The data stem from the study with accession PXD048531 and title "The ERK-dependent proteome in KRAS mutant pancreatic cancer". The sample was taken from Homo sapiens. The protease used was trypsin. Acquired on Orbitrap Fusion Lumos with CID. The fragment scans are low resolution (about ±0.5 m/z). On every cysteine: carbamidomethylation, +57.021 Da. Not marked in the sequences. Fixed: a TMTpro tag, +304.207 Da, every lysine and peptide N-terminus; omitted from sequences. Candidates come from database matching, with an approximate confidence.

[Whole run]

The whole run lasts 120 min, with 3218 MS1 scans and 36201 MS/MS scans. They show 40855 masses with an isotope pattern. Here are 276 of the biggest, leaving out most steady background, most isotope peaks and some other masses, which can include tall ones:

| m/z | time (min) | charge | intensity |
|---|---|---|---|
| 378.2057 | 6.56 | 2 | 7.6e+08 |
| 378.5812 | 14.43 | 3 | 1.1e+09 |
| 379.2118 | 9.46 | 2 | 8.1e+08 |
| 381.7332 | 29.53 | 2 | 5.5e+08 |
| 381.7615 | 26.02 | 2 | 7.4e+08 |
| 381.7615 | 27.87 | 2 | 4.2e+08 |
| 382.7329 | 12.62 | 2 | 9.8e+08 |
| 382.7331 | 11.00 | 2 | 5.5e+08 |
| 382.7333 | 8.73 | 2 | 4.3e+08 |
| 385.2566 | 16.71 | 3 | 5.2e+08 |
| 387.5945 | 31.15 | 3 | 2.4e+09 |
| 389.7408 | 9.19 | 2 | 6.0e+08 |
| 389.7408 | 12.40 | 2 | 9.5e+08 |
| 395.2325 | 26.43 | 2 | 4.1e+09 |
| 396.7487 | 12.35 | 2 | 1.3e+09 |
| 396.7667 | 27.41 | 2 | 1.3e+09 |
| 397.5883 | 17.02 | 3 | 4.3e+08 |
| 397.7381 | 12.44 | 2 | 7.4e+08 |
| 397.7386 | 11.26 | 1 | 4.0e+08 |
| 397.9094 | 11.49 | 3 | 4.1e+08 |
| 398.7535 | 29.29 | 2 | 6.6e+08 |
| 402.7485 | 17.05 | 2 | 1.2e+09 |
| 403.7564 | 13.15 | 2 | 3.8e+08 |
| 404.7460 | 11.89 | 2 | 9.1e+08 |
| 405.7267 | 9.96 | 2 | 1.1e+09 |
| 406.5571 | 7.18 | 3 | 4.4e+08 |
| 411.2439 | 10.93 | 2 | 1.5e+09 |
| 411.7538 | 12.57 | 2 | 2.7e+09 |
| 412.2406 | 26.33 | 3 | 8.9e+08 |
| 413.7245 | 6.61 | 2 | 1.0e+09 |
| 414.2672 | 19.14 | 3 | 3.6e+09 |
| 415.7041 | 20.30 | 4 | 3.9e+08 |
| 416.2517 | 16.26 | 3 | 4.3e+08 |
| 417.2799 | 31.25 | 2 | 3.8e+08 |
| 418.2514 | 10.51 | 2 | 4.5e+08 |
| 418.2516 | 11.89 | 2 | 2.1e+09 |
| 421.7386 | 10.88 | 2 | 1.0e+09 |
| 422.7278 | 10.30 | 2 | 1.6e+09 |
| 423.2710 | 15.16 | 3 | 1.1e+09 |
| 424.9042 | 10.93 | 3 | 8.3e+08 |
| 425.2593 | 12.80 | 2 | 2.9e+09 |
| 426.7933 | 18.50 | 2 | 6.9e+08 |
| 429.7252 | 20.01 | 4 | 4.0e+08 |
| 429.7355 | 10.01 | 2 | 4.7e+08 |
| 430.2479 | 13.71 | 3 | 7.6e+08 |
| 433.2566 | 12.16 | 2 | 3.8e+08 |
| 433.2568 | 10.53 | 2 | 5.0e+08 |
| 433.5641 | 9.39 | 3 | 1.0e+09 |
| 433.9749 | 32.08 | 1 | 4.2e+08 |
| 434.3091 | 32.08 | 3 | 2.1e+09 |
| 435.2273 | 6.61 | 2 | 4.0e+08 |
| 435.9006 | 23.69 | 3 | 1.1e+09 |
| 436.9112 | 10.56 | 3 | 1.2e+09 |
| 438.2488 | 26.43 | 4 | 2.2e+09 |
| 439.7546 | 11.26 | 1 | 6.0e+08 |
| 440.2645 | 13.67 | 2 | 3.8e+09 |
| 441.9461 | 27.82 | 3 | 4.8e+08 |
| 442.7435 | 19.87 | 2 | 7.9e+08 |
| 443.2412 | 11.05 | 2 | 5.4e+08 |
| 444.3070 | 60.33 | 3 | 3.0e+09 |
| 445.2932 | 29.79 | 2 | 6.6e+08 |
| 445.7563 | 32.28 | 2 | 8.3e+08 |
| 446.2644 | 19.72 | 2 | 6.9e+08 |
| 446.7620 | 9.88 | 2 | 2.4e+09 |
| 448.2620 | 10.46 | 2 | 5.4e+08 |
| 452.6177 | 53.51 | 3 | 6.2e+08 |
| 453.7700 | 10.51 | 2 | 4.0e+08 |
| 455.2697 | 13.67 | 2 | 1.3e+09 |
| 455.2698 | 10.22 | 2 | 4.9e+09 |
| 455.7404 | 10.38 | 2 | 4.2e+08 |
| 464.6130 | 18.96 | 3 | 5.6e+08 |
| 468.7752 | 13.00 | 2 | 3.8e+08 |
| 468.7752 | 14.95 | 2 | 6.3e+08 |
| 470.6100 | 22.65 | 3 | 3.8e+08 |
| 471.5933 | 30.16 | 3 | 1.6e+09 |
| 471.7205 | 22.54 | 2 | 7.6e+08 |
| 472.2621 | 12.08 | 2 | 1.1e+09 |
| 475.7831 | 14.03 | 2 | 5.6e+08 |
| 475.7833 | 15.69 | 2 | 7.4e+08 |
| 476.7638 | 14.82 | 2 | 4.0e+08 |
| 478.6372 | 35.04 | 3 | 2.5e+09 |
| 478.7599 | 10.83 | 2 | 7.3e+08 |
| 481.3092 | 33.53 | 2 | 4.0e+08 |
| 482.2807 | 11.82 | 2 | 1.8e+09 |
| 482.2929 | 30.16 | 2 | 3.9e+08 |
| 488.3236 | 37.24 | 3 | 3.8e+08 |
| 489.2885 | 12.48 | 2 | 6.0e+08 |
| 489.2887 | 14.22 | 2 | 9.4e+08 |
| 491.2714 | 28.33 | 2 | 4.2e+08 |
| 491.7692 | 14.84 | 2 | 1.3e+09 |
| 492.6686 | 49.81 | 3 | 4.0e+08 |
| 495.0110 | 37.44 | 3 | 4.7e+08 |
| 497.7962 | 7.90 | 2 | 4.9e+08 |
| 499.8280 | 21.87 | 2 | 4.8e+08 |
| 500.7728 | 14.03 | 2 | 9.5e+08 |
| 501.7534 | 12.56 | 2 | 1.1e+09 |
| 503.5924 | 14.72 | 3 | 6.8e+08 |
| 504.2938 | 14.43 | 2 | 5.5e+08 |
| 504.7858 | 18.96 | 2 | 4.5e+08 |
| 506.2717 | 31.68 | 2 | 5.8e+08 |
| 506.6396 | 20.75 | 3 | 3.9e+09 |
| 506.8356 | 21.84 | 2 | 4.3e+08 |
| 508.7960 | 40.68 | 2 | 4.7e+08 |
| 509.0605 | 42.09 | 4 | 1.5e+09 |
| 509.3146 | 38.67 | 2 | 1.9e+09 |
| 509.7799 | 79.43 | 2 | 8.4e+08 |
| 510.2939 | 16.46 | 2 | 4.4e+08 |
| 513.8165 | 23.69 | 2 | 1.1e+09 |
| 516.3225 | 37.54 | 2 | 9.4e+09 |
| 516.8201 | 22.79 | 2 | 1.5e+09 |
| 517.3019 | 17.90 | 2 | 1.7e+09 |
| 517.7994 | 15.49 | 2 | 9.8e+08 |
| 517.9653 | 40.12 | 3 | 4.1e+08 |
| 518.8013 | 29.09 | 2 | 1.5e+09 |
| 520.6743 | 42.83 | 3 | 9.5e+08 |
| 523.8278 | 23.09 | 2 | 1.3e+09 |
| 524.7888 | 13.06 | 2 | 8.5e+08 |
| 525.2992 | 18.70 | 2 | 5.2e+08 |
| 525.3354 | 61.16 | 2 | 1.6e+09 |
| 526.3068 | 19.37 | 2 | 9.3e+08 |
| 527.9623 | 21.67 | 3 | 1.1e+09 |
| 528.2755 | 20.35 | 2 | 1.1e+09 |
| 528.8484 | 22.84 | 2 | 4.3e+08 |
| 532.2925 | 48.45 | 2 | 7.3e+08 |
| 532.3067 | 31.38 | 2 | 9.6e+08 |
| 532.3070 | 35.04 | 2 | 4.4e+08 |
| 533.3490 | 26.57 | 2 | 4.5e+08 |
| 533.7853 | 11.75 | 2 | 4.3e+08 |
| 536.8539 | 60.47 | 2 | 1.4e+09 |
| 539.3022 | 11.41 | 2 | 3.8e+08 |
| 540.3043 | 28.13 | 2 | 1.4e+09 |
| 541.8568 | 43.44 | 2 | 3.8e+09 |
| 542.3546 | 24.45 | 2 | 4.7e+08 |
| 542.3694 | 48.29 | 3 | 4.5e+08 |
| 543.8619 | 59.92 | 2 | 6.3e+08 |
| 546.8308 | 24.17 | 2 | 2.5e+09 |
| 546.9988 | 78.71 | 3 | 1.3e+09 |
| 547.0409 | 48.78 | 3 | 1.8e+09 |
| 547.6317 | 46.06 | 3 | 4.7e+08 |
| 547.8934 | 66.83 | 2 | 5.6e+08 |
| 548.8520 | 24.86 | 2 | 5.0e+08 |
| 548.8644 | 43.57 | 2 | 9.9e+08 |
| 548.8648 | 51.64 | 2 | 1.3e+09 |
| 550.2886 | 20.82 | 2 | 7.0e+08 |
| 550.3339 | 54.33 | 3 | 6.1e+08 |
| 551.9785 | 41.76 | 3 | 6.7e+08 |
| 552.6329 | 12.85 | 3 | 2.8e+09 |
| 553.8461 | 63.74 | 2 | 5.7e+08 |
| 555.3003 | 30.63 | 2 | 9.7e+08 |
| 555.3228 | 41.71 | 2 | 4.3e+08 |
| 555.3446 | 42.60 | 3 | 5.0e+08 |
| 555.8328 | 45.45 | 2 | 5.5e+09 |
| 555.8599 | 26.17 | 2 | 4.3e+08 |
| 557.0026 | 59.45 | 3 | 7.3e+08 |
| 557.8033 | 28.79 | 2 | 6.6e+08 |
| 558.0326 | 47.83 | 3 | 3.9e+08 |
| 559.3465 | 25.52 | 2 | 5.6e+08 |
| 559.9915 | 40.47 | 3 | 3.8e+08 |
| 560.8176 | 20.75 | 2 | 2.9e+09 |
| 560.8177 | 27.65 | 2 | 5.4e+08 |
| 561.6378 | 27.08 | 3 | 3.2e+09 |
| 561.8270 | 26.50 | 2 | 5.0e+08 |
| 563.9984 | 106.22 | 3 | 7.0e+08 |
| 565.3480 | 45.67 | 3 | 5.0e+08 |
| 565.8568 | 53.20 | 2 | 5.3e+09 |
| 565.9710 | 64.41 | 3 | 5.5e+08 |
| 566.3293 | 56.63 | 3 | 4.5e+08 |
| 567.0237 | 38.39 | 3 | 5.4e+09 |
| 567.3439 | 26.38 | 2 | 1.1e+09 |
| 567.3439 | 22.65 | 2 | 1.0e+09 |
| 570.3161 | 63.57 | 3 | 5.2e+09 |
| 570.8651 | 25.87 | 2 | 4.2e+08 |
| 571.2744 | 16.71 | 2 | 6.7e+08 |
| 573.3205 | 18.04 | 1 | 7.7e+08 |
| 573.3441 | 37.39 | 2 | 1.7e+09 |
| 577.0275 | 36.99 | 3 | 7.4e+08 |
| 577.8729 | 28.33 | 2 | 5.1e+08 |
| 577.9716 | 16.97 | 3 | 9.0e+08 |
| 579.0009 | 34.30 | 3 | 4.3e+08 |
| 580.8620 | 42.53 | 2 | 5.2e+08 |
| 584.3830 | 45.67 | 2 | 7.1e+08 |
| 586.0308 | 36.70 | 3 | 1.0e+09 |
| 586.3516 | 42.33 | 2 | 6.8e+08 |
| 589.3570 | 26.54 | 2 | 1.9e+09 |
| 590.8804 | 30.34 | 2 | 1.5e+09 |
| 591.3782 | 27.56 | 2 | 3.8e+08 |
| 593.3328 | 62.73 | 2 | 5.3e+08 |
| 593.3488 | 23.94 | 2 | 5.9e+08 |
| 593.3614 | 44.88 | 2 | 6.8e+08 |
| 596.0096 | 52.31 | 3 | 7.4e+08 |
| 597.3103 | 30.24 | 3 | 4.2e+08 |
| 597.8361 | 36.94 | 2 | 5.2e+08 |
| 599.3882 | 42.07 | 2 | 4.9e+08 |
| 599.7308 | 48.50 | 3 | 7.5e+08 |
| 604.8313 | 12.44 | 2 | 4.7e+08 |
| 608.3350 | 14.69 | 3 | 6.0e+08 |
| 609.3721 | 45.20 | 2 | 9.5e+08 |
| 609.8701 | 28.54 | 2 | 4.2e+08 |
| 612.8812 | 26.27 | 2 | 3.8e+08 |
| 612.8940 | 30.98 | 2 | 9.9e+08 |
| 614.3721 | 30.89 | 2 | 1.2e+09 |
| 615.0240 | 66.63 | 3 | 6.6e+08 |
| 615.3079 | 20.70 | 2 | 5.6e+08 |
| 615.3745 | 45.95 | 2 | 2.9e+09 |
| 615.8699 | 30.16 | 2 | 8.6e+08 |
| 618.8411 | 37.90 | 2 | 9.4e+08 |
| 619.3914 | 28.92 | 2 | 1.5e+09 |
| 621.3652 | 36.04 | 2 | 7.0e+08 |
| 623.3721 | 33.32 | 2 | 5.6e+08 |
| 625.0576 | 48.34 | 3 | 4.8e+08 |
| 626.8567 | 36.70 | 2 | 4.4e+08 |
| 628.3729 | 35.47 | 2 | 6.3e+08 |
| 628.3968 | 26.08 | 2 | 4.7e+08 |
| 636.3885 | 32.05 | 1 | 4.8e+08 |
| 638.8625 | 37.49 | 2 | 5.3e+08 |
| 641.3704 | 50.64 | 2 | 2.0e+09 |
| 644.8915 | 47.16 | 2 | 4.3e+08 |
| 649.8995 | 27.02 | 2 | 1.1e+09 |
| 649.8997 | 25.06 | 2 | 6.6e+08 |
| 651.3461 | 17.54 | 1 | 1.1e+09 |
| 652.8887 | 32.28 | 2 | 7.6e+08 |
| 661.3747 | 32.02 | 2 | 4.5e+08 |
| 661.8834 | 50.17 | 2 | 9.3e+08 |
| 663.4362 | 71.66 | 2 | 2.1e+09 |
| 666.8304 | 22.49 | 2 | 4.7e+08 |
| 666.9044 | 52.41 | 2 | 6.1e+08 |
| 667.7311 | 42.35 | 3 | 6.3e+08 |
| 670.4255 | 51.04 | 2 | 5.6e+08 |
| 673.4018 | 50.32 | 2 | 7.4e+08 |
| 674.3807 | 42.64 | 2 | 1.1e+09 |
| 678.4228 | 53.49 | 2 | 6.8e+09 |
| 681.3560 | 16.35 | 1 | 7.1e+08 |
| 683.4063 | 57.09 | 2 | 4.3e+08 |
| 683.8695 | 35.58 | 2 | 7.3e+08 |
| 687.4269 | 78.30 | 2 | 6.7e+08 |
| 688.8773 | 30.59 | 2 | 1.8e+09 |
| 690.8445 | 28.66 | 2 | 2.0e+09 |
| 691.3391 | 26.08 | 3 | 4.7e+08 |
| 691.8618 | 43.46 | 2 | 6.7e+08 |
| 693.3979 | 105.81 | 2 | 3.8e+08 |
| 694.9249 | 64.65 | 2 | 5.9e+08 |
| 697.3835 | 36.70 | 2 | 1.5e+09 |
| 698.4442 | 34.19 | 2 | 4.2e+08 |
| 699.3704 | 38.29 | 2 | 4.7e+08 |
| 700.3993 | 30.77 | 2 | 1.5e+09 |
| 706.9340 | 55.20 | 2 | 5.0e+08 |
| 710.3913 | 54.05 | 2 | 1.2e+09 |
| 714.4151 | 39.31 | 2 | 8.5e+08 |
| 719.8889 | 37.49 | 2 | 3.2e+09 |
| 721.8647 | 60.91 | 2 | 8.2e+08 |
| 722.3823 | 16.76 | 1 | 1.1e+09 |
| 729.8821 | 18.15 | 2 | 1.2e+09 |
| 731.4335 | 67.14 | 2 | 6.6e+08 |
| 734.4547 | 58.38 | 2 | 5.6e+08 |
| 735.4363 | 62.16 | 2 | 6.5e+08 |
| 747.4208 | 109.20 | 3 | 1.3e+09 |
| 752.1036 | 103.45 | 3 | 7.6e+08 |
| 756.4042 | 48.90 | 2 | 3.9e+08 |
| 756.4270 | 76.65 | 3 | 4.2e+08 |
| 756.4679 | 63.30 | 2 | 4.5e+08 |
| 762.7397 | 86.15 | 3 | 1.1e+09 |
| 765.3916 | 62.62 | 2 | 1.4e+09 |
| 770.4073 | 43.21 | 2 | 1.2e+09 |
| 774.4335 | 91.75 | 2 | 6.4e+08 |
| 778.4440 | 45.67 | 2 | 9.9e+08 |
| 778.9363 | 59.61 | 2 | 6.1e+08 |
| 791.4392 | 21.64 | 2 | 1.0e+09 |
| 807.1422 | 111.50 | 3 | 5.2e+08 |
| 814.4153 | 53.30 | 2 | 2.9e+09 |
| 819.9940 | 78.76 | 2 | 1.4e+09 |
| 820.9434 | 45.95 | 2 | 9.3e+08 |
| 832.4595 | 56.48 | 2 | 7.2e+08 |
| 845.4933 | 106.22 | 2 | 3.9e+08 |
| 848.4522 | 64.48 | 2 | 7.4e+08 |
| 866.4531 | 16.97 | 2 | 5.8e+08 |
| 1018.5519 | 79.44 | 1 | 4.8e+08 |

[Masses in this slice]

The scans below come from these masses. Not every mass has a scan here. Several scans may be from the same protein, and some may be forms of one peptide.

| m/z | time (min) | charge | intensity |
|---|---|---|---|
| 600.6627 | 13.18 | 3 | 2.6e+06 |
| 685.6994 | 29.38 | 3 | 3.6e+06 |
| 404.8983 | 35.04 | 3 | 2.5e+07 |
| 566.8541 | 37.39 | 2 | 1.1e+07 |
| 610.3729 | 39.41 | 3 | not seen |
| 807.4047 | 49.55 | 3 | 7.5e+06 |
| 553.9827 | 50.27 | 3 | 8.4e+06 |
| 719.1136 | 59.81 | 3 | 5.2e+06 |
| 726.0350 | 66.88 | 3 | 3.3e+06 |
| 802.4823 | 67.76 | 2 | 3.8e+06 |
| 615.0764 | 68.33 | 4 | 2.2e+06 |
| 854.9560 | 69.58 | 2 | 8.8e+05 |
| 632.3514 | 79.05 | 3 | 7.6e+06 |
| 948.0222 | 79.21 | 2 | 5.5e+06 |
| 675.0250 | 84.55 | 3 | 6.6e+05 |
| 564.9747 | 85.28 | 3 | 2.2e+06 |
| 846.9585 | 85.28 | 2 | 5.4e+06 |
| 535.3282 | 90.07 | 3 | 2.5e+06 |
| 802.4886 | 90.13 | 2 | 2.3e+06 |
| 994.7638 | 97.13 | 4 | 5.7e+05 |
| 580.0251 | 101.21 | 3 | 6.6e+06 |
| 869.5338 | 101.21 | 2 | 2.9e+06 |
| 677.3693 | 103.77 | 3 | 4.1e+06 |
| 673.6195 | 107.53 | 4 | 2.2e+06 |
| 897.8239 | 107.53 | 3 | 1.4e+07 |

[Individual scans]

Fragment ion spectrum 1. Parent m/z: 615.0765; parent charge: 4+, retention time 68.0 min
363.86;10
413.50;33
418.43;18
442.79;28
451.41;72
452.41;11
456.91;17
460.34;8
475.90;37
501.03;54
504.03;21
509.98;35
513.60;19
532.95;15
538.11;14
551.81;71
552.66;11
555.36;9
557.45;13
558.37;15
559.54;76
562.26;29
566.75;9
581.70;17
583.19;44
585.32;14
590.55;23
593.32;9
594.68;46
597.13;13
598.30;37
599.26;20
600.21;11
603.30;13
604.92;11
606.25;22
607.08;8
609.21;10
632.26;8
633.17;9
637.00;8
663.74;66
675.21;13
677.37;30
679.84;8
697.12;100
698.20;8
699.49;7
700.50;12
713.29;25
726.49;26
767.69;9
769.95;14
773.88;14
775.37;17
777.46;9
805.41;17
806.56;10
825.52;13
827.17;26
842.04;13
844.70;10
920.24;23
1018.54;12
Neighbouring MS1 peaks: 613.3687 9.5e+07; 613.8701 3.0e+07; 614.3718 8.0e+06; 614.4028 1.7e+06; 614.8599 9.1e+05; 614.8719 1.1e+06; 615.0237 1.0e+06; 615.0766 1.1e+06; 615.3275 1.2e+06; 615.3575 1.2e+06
Proposed peptide: IPPYHYIHVLDQN[Deamidated]SNVSR (80%); IPPYHYIHVLDQNSN[Deamidated]VSR (15%)
The site of the modification is ambiguous.
Protein: Major vault protein (MVP, Q14764)
What each peak is (top candidate):
b11^3	551.81
b8^2	663.74
b12^3 or b7^2	594.68
b9^3	475.90
y6	677.37
y5	562.26
b11^2	827.17
y8	920.24
b1	418.43
b4	775.37
y7	805.41
b5^2	456.91
y14^2	842.04
y7 M+1	806.56
y10^2	566.75

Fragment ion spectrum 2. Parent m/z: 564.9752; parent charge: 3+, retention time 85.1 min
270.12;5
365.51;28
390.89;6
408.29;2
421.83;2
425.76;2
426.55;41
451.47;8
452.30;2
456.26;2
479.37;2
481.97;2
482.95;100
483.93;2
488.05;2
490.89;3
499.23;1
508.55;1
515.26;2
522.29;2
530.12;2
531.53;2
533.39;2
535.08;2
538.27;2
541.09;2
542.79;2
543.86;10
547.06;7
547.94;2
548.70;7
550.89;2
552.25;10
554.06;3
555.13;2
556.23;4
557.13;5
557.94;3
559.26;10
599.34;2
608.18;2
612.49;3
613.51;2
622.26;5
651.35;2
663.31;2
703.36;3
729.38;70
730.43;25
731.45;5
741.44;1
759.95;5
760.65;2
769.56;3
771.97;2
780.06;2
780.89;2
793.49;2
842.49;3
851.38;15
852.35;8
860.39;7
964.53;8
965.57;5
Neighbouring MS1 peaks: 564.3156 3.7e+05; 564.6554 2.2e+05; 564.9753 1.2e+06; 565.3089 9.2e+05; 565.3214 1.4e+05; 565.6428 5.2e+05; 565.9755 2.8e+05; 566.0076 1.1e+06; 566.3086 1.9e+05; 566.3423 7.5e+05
Proposed peptide: NTMEALPACLLR (90%)
Protein: Thymidine kinase, cytosolic (TK1, P04183)
What each peak is:
b6^2	482.95
y6	729.38
b5^2	426.55
y6^2	365.51
y6 M+1	730.43
b5	851.38
precursor-H2O^3	559.26
b5 M+1	852.35
b6	964.53
b11^2	759.95
b6 M+1	965.57
y7	842.49
b10^2	703.36
b3	651.35
y7^2	421.83

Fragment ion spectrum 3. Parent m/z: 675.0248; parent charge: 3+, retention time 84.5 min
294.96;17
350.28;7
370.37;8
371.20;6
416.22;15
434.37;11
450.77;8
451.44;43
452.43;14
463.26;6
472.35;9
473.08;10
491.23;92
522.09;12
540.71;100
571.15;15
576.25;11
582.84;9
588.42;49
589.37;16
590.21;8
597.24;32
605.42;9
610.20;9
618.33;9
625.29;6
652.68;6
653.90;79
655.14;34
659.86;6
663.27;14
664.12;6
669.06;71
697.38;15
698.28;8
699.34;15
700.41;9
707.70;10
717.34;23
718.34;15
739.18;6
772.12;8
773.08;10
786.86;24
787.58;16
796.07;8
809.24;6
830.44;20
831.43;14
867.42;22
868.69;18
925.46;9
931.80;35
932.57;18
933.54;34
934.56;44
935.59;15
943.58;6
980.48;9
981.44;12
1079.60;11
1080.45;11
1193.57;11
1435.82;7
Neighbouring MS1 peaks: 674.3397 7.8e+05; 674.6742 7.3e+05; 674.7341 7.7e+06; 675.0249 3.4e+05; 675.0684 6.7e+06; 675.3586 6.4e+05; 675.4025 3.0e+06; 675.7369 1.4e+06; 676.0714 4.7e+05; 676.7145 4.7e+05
Proposed peptide: ELAPGSPIASVSFGACR (90%)
Protein: DNA oxidative demethylase ALKBH2 (ALKBH2, Q6NS38)
What each peak is:
precursor-H2O^3	669.06
y6	697.38
b9^2	571.15
b1	434.37
b12^2	707.70
b10-H2O^2	605.42
y11^2	582.84
b3	618.33
y5	610.20
b16^2	925.46
b13-H2O^2	772.12
y6 M+1	698.28
y4	463.26
y15^2	739.18

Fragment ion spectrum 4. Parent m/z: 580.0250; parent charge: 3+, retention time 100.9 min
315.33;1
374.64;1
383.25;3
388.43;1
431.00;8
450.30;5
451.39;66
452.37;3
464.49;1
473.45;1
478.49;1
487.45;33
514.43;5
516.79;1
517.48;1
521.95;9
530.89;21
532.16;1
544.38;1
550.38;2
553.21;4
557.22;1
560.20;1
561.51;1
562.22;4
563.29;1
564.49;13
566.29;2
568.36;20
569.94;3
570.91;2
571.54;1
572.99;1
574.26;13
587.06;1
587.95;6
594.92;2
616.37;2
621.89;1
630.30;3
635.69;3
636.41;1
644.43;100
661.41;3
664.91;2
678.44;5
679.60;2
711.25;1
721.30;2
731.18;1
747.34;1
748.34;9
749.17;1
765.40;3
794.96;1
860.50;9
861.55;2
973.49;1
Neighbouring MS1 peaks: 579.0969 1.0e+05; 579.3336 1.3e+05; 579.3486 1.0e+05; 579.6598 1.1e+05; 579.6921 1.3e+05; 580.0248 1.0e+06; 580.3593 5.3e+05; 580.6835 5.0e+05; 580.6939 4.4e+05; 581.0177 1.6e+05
Proposed peptide: IVVDELSNLK (99%)
Protein: ASNSD1 upstream open reading frame protein (ASDURF, L0R819)
What each peak is:
b9^2	644.43
y1	451.39
b6^2	487.45
b7^2	530.89
precursor-H2O^3	574.26
y2	564.49
b7-H2O^2	521.95
b5	860.50
y4-NH3	748.34
b8^2	587.95
y3	678.44
y1 M+1	452.37
y4	765.40
y4^2	383.25
b3	616.37
y3 M+1	679.60
y4-NH3 M+1	749.17

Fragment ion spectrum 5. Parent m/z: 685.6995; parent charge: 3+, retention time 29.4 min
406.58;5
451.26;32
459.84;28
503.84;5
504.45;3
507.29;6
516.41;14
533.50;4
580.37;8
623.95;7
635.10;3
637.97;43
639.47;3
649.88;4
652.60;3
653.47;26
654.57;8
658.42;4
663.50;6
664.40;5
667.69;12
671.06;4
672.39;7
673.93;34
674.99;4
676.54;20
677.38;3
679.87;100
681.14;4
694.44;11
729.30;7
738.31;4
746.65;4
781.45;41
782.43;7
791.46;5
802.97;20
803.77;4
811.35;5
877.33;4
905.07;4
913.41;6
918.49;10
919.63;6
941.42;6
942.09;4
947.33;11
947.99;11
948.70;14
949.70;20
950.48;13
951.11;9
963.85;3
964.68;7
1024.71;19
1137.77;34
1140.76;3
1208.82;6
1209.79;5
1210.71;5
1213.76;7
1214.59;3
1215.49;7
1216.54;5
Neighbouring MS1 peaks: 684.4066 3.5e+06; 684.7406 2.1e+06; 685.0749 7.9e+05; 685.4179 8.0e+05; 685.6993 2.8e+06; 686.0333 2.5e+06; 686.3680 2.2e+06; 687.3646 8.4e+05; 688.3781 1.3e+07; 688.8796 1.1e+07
Proposed peptide: EVSSSTELHSNEK (99%)
Protein: 1-phosphatidylinositol 4,5-bisphosphate phosphodiesterase gamma-1 (PLCG1, P19174)
What each peak is:
precursor-H2O^3	679.87
b9^2	637.97
y4	781.45
b8	1137.77
y1	451.26
y5^2	459.84
y6^2	516.41
y3	694.44
y5	918.49
y2	580.37
y4 M+1	782.43
y5 M+1	919.63
y12^2	811.35

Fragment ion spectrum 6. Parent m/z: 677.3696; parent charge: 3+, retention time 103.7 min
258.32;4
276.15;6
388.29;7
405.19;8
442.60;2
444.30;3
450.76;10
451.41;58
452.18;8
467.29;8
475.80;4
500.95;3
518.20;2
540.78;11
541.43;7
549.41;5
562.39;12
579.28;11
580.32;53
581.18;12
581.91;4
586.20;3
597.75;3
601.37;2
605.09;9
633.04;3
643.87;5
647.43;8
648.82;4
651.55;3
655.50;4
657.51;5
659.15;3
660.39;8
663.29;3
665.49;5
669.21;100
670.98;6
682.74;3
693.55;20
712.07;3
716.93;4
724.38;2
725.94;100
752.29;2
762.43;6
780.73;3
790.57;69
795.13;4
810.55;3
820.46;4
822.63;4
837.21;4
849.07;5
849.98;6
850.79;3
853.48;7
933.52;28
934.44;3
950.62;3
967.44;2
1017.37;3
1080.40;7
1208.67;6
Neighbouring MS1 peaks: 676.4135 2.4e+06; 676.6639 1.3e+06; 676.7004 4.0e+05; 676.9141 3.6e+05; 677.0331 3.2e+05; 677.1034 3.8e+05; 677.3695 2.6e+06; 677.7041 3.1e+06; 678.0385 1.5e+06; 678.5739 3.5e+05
Proposed peptide: AEADEIFQELEK (99%)
Protein: DNA oxidative demethylase ALKBH2 (ALKBH2, Q6NS38)
What each peak is:
b9^2	669.21
b10^2	725.94
b11^2	790.57
y1	451.41
y2	580.32
b6	933.52
y3	693.55
y2 M+1	581.18
y2-H2O	562.39
b7^2	540.78
b8^2	605.09
b6^2	467.29
b8	1208.67
y6^2	549.41
b5	820.46
y4	822.63
y5	950.62
b6 M+1	934.44

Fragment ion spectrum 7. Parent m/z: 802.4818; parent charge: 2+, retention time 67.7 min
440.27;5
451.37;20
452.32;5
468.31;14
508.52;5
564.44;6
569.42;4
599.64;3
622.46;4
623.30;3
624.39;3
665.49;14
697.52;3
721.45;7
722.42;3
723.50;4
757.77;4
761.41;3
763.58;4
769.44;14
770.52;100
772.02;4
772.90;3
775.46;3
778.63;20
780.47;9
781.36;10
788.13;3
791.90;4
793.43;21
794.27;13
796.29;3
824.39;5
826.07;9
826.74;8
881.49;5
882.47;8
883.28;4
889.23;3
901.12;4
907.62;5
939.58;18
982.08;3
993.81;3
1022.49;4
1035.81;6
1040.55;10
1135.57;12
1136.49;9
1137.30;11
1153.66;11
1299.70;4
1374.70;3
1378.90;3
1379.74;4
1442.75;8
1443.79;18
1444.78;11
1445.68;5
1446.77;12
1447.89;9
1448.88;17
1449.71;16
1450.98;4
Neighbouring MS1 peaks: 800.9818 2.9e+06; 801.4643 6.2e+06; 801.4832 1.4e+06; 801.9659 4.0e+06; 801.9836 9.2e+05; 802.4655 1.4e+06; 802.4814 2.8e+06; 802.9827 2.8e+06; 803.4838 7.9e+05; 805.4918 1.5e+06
Proposed peptide: YTQELTLK (99%)
Protein: Integrin alpha-6 (ITGA6, P23229)
What each peak is:
precursor-H2O^2	793.43
y1	451.37
y4	778.63
b5	939.58
y3	665.49
b1	468.31
b7-H2O	1135.57
b7	1153.66
b6	1040.55
b7-H2O M+1	1136.49
y2	564.44
y6	1035.81
y1 M+1	452.32
a1	440.27
y5	907.62
b6-H2O	1022.49
b2	569.42
b3	697.52

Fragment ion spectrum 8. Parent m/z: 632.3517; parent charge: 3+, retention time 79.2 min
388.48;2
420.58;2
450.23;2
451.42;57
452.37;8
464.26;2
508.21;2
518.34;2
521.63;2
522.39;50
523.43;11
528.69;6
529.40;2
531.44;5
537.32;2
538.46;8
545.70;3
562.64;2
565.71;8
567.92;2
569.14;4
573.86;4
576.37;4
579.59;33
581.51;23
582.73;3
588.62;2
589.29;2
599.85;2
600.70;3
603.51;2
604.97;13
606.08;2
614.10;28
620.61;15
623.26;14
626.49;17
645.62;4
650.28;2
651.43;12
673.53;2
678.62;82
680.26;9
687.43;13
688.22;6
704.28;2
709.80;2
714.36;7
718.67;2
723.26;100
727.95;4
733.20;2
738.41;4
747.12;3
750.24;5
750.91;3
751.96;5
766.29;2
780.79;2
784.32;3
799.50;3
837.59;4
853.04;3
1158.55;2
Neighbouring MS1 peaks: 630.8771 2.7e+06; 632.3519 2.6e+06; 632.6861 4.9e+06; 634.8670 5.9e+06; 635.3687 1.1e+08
Proposed peptide: TAVFGFETSEAK (99%)
Protein: Major vault protein (MVP, Q14764)
What each peak is:
b11^2 or b4	723.26
b10-H2O^2	678.62
y1	451.42
y2	522.39
b8^2	579.59
b9-H2O^2	614.10
precursor-H2O^3	626.49
b9^2	623.26
b10^2	687.43
y3	651.43
y2 M+1	523.43
y1 M+1	452.37
b3	576.37
y4	738.41
y10^2	709.80

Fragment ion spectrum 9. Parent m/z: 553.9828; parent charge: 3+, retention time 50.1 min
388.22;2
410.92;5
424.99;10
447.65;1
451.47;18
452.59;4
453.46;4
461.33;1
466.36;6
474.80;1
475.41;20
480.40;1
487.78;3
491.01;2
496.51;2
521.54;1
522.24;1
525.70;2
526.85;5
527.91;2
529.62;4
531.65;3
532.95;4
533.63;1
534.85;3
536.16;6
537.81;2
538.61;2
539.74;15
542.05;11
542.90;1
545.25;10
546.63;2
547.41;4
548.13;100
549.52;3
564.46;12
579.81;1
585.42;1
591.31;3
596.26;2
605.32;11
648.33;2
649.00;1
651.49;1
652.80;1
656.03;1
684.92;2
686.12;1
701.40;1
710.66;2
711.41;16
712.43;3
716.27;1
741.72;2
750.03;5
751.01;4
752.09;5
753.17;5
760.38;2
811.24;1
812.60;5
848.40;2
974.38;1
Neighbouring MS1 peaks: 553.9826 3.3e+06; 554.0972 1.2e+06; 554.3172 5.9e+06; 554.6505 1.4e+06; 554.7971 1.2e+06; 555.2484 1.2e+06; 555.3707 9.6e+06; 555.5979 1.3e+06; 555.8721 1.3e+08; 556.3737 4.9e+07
Proposed peptide: YQDHTFLK (98%)
Protein: Nucleolar pre-ribosomal-associated protein 1 (URB1, O60287)
What each peak is:
precursor-H2O^3	548.13
b5^2 or y5^2	475.41
y1	451.47
b3	711.41
b6-H2O^2	539.74
y2	564.46
b7^2	605.32
b4^2	424.99
y4	812.60
y6^2	532.95
y1 M+1	452.59
y2-NH3	547.41
b3 M+1	712.43

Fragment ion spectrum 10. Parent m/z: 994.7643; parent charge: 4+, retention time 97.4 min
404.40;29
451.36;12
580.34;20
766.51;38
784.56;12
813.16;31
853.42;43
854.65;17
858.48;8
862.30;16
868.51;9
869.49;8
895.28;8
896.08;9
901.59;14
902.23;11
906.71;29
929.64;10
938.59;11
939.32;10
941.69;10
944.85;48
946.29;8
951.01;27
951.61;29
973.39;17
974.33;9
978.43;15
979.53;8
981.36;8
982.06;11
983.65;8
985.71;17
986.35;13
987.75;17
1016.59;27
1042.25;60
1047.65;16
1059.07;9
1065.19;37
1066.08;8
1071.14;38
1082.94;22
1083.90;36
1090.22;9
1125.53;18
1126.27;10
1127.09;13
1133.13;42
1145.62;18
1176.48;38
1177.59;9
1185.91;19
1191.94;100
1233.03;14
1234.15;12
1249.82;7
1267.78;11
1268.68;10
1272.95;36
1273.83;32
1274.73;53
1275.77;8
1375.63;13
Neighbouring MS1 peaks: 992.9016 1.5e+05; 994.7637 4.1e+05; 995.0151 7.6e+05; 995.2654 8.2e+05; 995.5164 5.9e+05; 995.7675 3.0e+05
Proposed peptide: VPLVAPEDLRDDIIENAPTTHTEEYSGEEK (99%)
Protein: Protein arginine N-methyltransferase 5 (PRMT5, O14744)
What each peak is:
y29^3	1191.94
b25^3	1042.25
y8	1274.73
b23^3	944.85
y5	853.42
b28^3	1133.13
b26^3	1071.14
y4	766.51
y18^2	1176.48
y25^3	1065.19
b12^2	813.16
y13^2	906.71
b1	404.40
y6	1016.59
y2	580.34
y7	1145.62
b8	1125.53
b24^3	987.75
b16^2	1047.65
b20^2	1233.03
y9	1375.63
b5	784.56
y1	451.36
b27^3	1090.22
y8 M+1	1275.77

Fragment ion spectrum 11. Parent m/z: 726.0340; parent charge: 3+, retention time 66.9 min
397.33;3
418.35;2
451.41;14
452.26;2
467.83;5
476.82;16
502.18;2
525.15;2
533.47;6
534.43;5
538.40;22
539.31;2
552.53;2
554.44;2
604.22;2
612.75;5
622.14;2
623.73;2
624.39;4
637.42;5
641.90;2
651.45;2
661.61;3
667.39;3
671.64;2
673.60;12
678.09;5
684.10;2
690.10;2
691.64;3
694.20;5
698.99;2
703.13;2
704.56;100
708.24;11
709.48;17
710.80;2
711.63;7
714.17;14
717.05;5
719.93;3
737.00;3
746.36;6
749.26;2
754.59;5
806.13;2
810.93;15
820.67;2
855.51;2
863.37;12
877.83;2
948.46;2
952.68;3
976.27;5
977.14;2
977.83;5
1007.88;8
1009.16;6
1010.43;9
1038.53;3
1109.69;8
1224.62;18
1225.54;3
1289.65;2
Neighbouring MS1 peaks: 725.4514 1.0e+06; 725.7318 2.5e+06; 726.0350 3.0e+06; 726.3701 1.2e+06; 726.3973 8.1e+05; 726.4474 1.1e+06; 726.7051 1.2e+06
Proposed peptide: IEFDNDADPTSESK (99%)
Protein: Integrin alpha-6 (ITGA6, P23229)
What each peak is:
y2	538.40
b8	1224.62
y6^2	476.82
b12-H2O^2	810.93
y1	451.41
b13^2	863.37
b7	1109.69
y4	754.59
y6	952.68
b8 M+1	1225.54
y3	667.39
b6	1038.53
y5	855.51
y2 M+1	539.31
b1	418.35
y1 M+1	452.26

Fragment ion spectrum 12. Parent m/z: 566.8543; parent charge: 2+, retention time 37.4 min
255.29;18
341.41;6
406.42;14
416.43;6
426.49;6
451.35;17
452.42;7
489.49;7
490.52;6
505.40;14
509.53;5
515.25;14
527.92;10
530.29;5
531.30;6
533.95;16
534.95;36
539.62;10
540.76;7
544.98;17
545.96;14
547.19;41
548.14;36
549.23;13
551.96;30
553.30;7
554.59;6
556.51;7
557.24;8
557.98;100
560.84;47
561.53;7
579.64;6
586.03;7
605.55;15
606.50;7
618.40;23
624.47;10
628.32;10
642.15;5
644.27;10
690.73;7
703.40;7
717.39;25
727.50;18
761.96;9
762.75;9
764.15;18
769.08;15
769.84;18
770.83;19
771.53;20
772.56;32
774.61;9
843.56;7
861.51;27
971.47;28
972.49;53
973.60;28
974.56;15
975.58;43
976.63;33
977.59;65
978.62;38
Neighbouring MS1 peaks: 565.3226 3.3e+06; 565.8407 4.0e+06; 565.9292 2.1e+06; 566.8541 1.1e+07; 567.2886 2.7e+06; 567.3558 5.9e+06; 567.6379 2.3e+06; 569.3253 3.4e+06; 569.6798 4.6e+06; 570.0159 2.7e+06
Proposed peptide: TVLVGSPR (99%)
Protein: Galactokinase (GALK1, P51570)
What each peak is:
precursor-H2O^2	557.98
b6	861.51
b4	717.39
b3	618.40
y7	727.50
b2	505.40
b1	406.42
y5	515.25
y6	628.32
b5	774.61
b6-H2O	843.56

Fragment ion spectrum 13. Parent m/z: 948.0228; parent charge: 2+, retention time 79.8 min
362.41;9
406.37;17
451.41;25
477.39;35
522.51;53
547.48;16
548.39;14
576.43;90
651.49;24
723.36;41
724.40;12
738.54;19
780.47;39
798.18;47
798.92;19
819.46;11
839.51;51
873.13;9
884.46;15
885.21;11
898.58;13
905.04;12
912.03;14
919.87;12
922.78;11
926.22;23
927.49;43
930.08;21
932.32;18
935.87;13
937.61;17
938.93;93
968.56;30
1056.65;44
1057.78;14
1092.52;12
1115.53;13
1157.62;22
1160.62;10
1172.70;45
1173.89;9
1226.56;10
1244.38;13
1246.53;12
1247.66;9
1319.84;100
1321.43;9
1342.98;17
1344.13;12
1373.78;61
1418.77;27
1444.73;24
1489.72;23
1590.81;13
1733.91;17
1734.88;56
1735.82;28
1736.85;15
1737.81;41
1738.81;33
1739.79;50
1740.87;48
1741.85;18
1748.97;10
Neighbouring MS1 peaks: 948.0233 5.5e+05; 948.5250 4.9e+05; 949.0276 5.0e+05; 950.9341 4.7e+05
Same neutral mass as scan 8, at another charge. The peaks in common include scan 8's b3, y1, y2, y3 and y4.
Proposed peptide: TAVFGFETSEAK (99%)
Protein: Major vault protein (MVP, Q14764)
What each peak is:
y9	1319.84
precursor-H2O^2	938.93
b3	576.43
b10	1373.78
y2	522.51
y5	839.51
y8	1172.70
b7	1056.65
b6	927.49
b4	723.36
b5	780.47
b2	477.39
y6	968.56
y10	1418.77
y1	451.41
b11	1444.73
y3	651.49
y11	1489.72
b8	1157.62
y4	738.54
b1	406.37
b7 M+1	1057.78
y7	1115.53
b4 M+1	724.40
y8 M+1	1173.89

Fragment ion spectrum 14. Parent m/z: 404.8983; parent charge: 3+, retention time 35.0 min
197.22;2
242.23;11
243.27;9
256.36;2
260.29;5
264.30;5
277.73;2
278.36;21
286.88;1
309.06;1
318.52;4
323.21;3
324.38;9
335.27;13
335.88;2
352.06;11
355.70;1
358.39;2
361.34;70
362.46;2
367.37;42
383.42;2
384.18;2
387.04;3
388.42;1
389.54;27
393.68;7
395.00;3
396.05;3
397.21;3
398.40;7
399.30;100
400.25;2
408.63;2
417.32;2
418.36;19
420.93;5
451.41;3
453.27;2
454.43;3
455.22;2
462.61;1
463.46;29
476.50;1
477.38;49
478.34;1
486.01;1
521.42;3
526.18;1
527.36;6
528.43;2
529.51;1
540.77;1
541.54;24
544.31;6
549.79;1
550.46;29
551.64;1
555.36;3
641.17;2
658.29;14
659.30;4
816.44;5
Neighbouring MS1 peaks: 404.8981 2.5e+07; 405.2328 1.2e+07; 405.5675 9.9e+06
Proposed peptide: LHNFHQL (99%)
Protein: Protein arginine N-methyltransferase 5 (PRMT5, O14744)
What each peak is:
precursor-H2O^3	399.30
b6^3	361.34
b5^2	477.38
b6^2	541.54
b2^2	278.36
b1	418.36
y5	658.29
b3^2	335.27
y2-H2O	242.23
y6^2	398.40
y4	544.31
y2	260.29
b4	816.44
y5 M+1	659.30
y3	397.21
b2	555.36

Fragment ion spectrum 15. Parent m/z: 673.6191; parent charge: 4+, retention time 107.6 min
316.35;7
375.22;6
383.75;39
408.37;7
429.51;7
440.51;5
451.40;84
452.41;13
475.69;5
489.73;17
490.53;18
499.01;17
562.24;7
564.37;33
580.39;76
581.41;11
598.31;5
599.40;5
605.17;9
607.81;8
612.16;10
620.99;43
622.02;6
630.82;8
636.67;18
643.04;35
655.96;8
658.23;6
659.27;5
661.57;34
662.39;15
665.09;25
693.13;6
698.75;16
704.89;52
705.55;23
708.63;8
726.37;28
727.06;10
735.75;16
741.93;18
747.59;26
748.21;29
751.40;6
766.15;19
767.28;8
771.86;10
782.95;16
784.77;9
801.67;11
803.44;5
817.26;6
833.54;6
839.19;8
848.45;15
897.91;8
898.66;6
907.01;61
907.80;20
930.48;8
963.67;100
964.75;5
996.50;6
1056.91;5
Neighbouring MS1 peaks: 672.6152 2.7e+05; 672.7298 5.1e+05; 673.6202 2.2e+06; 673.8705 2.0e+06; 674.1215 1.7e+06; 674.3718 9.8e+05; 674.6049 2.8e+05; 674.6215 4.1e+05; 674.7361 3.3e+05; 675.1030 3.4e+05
Proposed peptide: AVIGSTYMLTQDEVLWEK (99%)
Protein: Major vault protein (MVP, Q14764)
What each peak is:
b15^2	963.67
y1	451.40
y2	580.39
b14^2	907.01
b9^2	620.99
y3^2	383.75
b8^2	564.37
y9^2 or b11-H2O^2	726.37
b11^2	735.75
y10^2	782.95
y11^2 or b13-H2O^2	848.45
y1 M+1	452.41
y2 M+1	581.41
b9-H2O^2 or y7^2	612.16
y12^2	930.48
b7	996.50
b6	833.54
y4^2	440.51

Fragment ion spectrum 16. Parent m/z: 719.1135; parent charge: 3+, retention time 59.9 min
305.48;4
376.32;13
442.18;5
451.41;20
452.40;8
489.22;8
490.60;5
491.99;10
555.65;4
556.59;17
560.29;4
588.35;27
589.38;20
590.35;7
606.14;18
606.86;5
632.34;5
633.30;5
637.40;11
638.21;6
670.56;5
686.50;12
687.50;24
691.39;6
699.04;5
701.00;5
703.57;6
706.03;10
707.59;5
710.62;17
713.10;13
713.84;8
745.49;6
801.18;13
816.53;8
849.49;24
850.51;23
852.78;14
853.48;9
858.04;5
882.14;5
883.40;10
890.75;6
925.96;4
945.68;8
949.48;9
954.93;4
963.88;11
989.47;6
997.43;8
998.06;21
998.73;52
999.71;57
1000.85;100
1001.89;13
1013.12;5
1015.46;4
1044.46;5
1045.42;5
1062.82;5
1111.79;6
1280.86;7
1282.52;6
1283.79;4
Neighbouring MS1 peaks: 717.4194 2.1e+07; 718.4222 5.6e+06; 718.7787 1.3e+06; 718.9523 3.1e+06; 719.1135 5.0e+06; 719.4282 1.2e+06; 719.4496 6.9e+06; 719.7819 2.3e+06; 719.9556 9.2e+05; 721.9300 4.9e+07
Proposed peptide: AQQLAEVEVKK (99%)
Protein: Major vault protein (MVP, Q14764)
What each peak is:
y1	451.41
y5^2	606.14
y4^2	556.59
b1	376.32
y7^2	706.03
y3^2	491.99
b10^2	853.48
b6	945.68
b5	816.53
y1 M+1	452.40
y10^2	890.75
b4	745.49
y4	1111.79
b7	1044.46
b3	632.34
y6^2	670.56

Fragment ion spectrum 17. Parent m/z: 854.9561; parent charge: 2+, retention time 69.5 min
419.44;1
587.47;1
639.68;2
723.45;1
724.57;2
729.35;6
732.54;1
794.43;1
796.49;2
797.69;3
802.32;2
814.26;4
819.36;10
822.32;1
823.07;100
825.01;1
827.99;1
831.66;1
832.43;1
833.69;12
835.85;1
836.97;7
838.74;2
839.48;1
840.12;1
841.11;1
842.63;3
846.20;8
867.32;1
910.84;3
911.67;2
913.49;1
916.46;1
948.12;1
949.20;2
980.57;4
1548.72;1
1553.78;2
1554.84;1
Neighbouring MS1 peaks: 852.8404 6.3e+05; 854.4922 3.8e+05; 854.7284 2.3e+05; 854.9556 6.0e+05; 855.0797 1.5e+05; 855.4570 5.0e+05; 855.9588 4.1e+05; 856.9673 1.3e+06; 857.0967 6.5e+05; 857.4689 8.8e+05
Against scan 2, this peptide measures about 15.99 Da heavier. Recurring here: scan 2's y6 and y7. Moved by the same mass: scan 2's b6 to 980.57.
Proposed peptide: NTM[Oxidation]EALPACLLR (90%)
Protein: Thymidine kinase, cytosolic (TK1, P04183)
What each peak is:
precursor-H2O^2	846.20
y6	729.35
b6	980.57
y7	842.63

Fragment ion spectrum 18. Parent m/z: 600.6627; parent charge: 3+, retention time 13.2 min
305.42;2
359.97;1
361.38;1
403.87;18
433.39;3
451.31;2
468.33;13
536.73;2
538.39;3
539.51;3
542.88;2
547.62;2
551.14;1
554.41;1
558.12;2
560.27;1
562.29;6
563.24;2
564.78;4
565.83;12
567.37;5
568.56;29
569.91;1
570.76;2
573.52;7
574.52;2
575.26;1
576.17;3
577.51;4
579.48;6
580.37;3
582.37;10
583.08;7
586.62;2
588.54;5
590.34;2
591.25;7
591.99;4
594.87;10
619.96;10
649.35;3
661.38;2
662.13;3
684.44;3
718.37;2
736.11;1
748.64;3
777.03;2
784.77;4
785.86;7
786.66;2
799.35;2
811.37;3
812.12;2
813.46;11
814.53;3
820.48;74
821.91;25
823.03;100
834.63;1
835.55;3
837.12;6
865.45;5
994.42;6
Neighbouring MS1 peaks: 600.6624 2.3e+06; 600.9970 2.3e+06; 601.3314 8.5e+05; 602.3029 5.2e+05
Proposed peptide: QESSEEAQKR (99%)
Protein: Myb/SANT-like DNA-binding domain-containing protein 2 (MSANTD2, Q6P1R3)
What each peak is:
y4^2	403.87
y5^2	468.33
b9^2	813.46
y8^2	619.96
precursor-H2O^3	594.87
b2	562.29
b6	994.42
b5	865.45
y9^2	684.44
b3	649.35
y2-NH3	590.34
b2 M+1	563.24

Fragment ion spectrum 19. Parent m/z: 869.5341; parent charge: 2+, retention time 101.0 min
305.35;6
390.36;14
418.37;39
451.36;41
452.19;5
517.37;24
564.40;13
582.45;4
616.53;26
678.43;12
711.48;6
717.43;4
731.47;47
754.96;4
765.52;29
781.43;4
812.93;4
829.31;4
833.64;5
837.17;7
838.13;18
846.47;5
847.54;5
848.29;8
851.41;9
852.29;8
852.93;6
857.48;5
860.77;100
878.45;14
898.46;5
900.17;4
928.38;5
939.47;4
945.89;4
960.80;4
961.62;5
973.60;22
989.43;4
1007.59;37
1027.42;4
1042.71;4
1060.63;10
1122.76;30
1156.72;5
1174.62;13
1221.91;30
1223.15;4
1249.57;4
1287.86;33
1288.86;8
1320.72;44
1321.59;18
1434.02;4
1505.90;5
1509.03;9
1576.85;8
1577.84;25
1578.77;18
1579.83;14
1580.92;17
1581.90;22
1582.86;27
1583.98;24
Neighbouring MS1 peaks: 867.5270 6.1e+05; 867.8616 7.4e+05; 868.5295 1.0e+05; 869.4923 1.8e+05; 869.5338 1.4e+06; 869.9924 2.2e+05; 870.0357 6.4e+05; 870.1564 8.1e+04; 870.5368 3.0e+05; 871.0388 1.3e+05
The same neutral mass as scan 4, in a different charge state and at about the same time. Recurring here: that scan's b3, y1, y2, y3 and y4.
Proposed peptide: IVVDELSNLK (99%)
Protein: ASNSD1 upstream open reading frame protein (ASDURF, L0R819)
What each peak is:
precursor-H2O^2	860.77
b4	731.47
y9	1320.72
y1	451.36
b1	418.37
y6	1007.59
b9	1287.86
y8	1221.91
y7	1122.76
y4	765.52
b3	616.53
b2	517.37
b6	973.60
y9 M+1	1321.59
a1	390.36
y5	878.45
y2	564.40
b8	1174.62
y3	678.43
b7	1060.63
b9 M+1	1288.86
b8-H2O	1156.72
y1 M+1	452.19
b7-H2O	1042.71

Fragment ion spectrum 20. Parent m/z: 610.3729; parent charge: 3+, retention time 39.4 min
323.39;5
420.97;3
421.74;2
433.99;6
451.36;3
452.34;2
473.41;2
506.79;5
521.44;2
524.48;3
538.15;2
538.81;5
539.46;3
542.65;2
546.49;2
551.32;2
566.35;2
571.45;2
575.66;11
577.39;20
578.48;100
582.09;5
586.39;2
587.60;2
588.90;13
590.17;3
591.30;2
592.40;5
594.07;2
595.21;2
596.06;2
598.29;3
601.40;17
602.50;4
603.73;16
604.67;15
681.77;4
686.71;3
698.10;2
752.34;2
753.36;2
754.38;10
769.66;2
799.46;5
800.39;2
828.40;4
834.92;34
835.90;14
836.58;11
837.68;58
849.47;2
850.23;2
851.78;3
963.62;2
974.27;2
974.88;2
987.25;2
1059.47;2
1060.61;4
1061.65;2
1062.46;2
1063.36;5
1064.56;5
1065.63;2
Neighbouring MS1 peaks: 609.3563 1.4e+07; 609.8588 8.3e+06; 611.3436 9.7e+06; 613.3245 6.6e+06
Proposed peptide: unassigned

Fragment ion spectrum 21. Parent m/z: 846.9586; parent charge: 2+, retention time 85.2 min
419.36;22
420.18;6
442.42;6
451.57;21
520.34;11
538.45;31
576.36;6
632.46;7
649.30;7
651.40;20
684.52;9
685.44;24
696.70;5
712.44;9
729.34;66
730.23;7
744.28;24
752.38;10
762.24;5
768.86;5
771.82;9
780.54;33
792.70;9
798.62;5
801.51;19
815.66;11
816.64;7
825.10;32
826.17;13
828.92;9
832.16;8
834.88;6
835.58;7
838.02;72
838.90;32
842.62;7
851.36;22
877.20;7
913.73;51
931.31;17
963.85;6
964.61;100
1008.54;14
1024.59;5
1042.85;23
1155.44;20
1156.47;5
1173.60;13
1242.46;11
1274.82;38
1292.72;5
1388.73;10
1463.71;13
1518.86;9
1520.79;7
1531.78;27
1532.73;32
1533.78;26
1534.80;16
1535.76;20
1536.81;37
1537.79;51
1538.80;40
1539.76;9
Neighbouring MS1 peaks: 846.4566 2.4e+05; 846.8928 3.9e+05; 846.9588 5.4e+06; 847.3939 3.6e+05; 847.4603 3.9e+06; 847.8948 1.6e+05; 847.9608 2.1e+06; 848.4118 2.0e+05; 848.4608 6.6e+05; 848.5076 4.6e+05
The same neutral mass as scan 2, in a different charge state and at about the same time. Recurring here: scan 2's b3, b5, b6, y6 and y7.
Proposed peptide: NTMEALPACLLR (99%)
Protein: Thymidine kinase, cytosolic (TK1, P04183)
What each peak is:
b6	964.61
precursor-H2O^2	838.02
y6	729.34
y8	913.73
y11	1274.82
b4	780.54
y9	1042.85
b5	851.36
b1	419.36
b3	651.40
y10	1173.60
b2	520.34
a4	752.38
b10-NH3	1388.73
b11	1518.86
y6-NH3	712.44
y7	842.62
y6 M+1	730.23
y5	632.46
b1 M+1	420.18
b9	1292.72
y9-H2O	1024.59

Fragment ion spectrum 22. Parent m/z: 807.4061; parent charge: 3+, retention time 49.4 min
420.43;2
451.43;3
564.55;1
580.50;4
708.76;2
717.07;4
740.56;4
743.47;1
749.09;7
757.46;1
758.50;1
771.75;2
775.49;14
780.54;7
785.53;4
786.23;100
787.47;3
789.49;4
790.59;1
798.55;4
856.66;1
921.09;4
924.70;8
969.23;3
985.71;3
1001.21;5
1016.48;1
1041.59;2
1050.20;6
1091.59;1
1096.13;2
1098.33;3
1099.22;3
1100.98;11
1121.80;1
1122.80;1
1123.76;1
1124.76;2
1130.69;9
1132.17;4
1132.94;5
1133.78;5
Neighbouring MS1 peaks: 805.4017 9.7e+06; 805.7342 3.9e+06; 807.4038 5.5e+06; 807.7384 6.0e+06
Proposed peptide: DAGNFDQNKLEEEM[Oxidation]R (95%)
Protein: Probable ATP-dependent RNA helicase DDX46 (DDX46, Q7L014)
What each peak is:
b6	924.70
y9^2	749.09
b13^2	1050.20
y14^2	1001.21
y4	580.50
b11^2	921.09
y3	451.43
b12^2	985.71
b1	420.43

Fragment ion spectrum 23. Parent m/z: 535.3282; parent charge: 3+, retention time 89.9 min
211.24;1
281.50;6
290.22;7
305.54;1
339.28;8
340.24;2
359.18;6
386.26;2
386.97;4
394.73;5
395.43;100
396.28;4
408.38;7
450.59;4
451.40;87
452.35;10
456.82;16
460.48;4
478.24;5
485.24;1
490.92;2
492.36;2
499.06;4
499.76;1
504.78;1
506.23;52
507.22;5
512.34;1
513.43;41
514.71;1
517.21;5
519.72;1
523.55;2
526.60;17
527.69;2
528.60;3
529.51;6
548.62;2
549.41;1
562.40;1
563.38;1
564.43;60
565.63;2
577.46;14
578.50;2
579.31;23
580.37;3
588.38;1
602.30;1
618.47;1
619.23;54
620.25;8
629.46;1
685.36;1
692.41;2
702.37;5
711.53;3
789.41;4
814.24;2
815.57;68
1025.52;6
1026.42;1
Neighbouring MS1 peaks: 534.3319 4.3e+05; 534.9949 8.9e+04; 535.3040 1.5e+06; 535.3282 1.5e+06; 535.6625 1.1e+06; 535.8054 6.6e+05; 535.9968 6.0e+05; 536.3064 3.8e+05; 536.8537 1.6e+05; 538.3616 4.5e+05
Proposed peptide: FSYLPIQK (99%)
Protein: Integrin alpha-6 (ITGA6, P23229)
What each peak is:
y4^2	395.43
y1	451.40
b4	815.57
b6^2	513.43
y2	579.31
b5^2	456.82
y2^2	290.22
b4^2	408.38
precursor-H2O^3	529.51
b6	1025.52
b3	702.37
y4	789.41
y2 M+1	580.37
b6 M+1	1026.42

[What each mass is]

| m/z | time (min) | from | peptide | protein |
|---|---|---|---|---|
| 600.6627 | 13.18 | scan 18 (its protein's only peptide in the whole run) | QESSEEAQKR | MSANTD2 (rests on one peptide) |
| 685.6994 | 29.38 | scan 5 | EVSSSTELHSNEK | PLCG1 |
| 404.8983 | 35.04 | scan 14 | LHNFHQL | PRMT5 |
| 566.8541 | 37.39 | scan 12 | TVLVGSPR | GALK1 |
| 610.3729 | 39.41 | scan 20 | unknown | - |
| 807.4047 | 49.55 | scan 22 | DAGNFDQNKLEEEM[Oxidation]R | DDX46 |
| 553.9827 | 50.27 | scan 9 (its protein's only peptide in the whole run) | YQDHTFLK | URB1 (rests on one peptide) |
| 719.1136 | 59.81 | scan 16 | AQQLAEVEVKK | MVP |
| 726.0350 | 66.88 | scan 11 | IEFDNDADPTSESK | ITGA6 |
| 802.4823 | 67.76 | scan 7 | YTQELTLK | ITGA6 |
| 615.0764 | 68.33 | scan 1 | IPPYHYIHVLDQN[Deamidated]SNVSR (site uncertain) | MVP |
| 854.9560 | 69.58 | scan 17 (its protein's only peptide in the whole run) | NTM[Oxidation]EALPACLLR | TK1 (rests on one peptide) |
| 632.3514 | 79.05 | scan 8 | TAVFGFETSEAK | MVP |
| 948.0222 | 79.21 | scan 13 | TAVFGFETSEAK | MVP |
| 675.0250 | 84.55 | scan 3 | ELAPGSPIASVSFGACR | ALKBH2 |
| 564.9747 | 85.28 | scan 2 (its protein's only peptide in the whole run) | NTMEALPACLLR | TK1 (rests on one peptide) |
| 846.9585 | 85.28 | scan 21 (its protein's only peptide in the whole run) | NTMEALPACLLR | TK1 (rests on one peptide) |
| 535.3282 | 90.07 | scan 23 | FSYLPIQK | ITGA6 |
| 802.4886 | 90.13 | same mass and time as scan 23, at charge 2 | FSYLPIQK | ITGA6 |
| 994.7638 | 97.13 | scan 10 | VPLVAPEDLRDDIIENAPTTHTEEYSGEEK | PRMT5 |
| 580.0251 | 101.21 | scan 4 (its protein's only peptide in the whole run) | IVVDELSNLK | ASDURF (rests on one peptide) |
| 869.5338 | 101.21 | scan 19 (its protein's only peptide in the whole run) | IVVDELSNLK | ASDURF (rests on one peptide) |
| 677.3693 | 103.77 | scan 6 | AEADEIFQELEK | ALKBH2 |
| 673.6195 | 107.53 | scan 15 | AVIGSTYMLTQDEVLWEK | MVP |
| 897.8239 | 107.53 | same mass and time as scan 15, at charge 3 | AVIGSTYMLTQDEVLWEK | MVP |

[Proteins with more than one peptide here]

- Scans 1, 8, 13, 15 and 16: 4 peptides of Major vault protein (MVP, Q14764). These scans cover residues 10-27, 400-417, 601-612 and 784-794 of its 893 residues.
- Scans 3 and 6: 2 peptides of DNA oxidative demethylase ALKBH2 (ALKBH2, Q6NS38). These scans cover residues 76-87 and 177-193 of its 261 residues.
- Scans 7, 11 and 23: 3 peptides of Integrin alpha-6 (ITGA6, P23229). These scans cover residues 97-110, 587-594 and 691-698 of its 1130 residues.
- Scans 10 and 14: 2 peptides of Protein arginine N-methyltransferase 5 (PRMT5, O14744). These scans cover residues 155-184 and 506-512 of its 637 residues.